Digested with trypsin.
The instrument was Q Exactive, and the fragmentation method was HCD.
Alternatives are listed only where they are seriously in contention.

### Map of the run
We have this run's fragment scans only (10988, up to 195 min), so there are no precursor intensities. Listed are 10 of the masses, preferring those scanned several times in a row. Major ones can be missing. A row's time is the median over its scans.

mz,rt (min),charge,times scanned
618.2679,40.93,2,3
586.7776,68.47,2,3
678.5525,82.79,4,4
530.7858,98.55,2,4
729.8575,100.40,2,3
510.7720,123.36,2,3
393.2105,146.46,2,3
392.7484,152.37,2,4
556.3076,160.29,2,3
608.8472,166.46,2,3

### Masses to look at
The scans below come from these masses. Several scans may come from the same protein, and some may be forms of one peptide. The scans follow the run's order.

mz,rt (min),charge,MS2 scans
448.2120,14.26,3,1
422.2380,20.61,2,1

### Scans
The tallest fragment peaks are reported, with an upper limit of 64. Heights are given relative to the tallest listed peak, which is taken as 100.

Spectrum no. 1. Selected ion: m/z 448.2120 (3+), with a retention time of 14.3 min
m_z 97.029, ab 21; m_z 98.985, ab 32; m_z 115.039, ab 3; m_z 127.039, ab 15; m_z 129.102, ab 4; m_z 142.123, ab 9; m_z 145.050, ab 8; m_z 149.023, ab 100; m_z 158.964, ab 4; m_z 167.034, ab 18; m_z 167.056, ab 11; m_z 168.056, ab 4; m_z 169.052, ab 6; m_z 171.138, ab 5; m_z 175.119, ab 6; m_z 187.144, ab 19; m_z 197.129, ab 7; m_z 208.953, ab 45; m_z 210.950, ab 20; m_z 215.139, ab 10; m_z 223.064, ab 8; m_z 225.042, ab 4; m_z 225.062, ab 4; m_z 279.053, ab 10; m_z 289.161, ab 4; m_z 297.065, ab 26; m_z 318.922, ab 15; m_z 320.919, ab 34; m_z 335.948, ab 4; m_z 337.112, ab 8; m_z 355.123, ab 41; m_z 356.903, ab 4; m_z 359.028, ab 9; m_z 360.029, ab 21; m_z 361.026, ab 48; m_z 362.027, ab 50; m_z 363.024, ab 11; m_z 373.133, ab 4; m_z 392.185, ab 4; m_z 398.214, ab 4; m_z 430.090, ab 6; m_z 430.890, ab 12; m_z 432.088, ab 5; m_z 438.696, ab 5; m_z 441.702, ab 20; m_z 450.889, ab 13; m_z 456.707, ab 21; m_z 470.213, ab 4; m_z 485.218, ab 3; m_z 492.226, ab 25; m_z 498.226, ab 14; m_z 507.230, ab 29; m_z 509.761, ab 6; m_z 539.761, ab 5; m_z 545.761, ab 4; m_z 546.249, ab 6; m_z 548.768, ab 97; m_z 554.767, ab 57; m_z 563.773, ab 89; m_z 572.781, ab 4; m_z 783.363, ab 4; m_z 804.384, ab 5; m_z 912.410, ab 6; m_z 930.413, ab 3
Best candidate: unassigned

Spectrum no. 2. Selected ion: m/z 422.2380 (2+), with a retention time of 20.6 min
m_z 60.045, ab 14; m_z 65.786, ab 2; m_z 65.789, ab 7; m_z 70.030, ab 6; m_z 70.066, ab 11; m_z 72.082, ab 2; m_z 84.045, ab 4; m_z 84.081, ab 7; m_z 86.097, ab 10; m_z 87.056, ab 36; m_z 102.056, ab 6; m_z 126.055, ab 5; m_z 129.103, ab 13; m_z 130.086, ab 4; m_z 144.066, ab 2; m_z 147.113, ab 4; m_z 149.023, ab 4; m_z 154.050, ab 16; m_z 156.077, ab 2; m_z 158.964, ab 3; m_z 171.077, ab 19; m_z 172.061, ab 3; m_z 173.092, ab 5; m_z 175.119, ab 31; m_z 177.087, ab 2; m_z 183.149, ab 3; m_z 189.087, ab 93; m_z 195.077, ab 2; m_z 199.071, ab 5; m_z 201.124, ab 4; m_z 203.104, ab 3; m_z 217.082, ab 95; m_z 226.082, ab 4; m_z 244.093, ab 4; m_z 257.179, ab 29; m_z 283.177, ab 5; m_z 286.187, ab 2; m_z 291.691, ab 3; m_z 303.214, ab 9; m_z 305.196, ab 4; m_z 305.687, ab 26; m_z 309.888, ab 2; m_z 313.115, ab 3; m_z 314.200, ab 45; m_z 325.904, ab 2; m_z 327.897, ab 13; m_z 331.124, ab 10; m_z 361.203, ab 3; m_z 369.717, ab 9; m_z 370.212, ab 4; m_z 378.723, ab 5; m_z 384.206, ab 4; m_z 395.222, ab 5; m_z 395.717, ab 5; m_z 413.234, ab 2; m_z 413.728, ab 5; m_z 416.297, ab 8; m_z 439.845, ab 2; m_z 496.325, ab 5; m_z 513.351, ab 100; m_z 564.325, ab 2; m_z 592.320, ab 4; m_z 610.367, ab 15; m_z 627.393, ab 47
Best candidate: unknown

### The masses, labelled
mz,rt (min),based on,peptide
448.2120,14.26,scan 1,unlabelled
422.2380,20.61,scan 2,unlabelled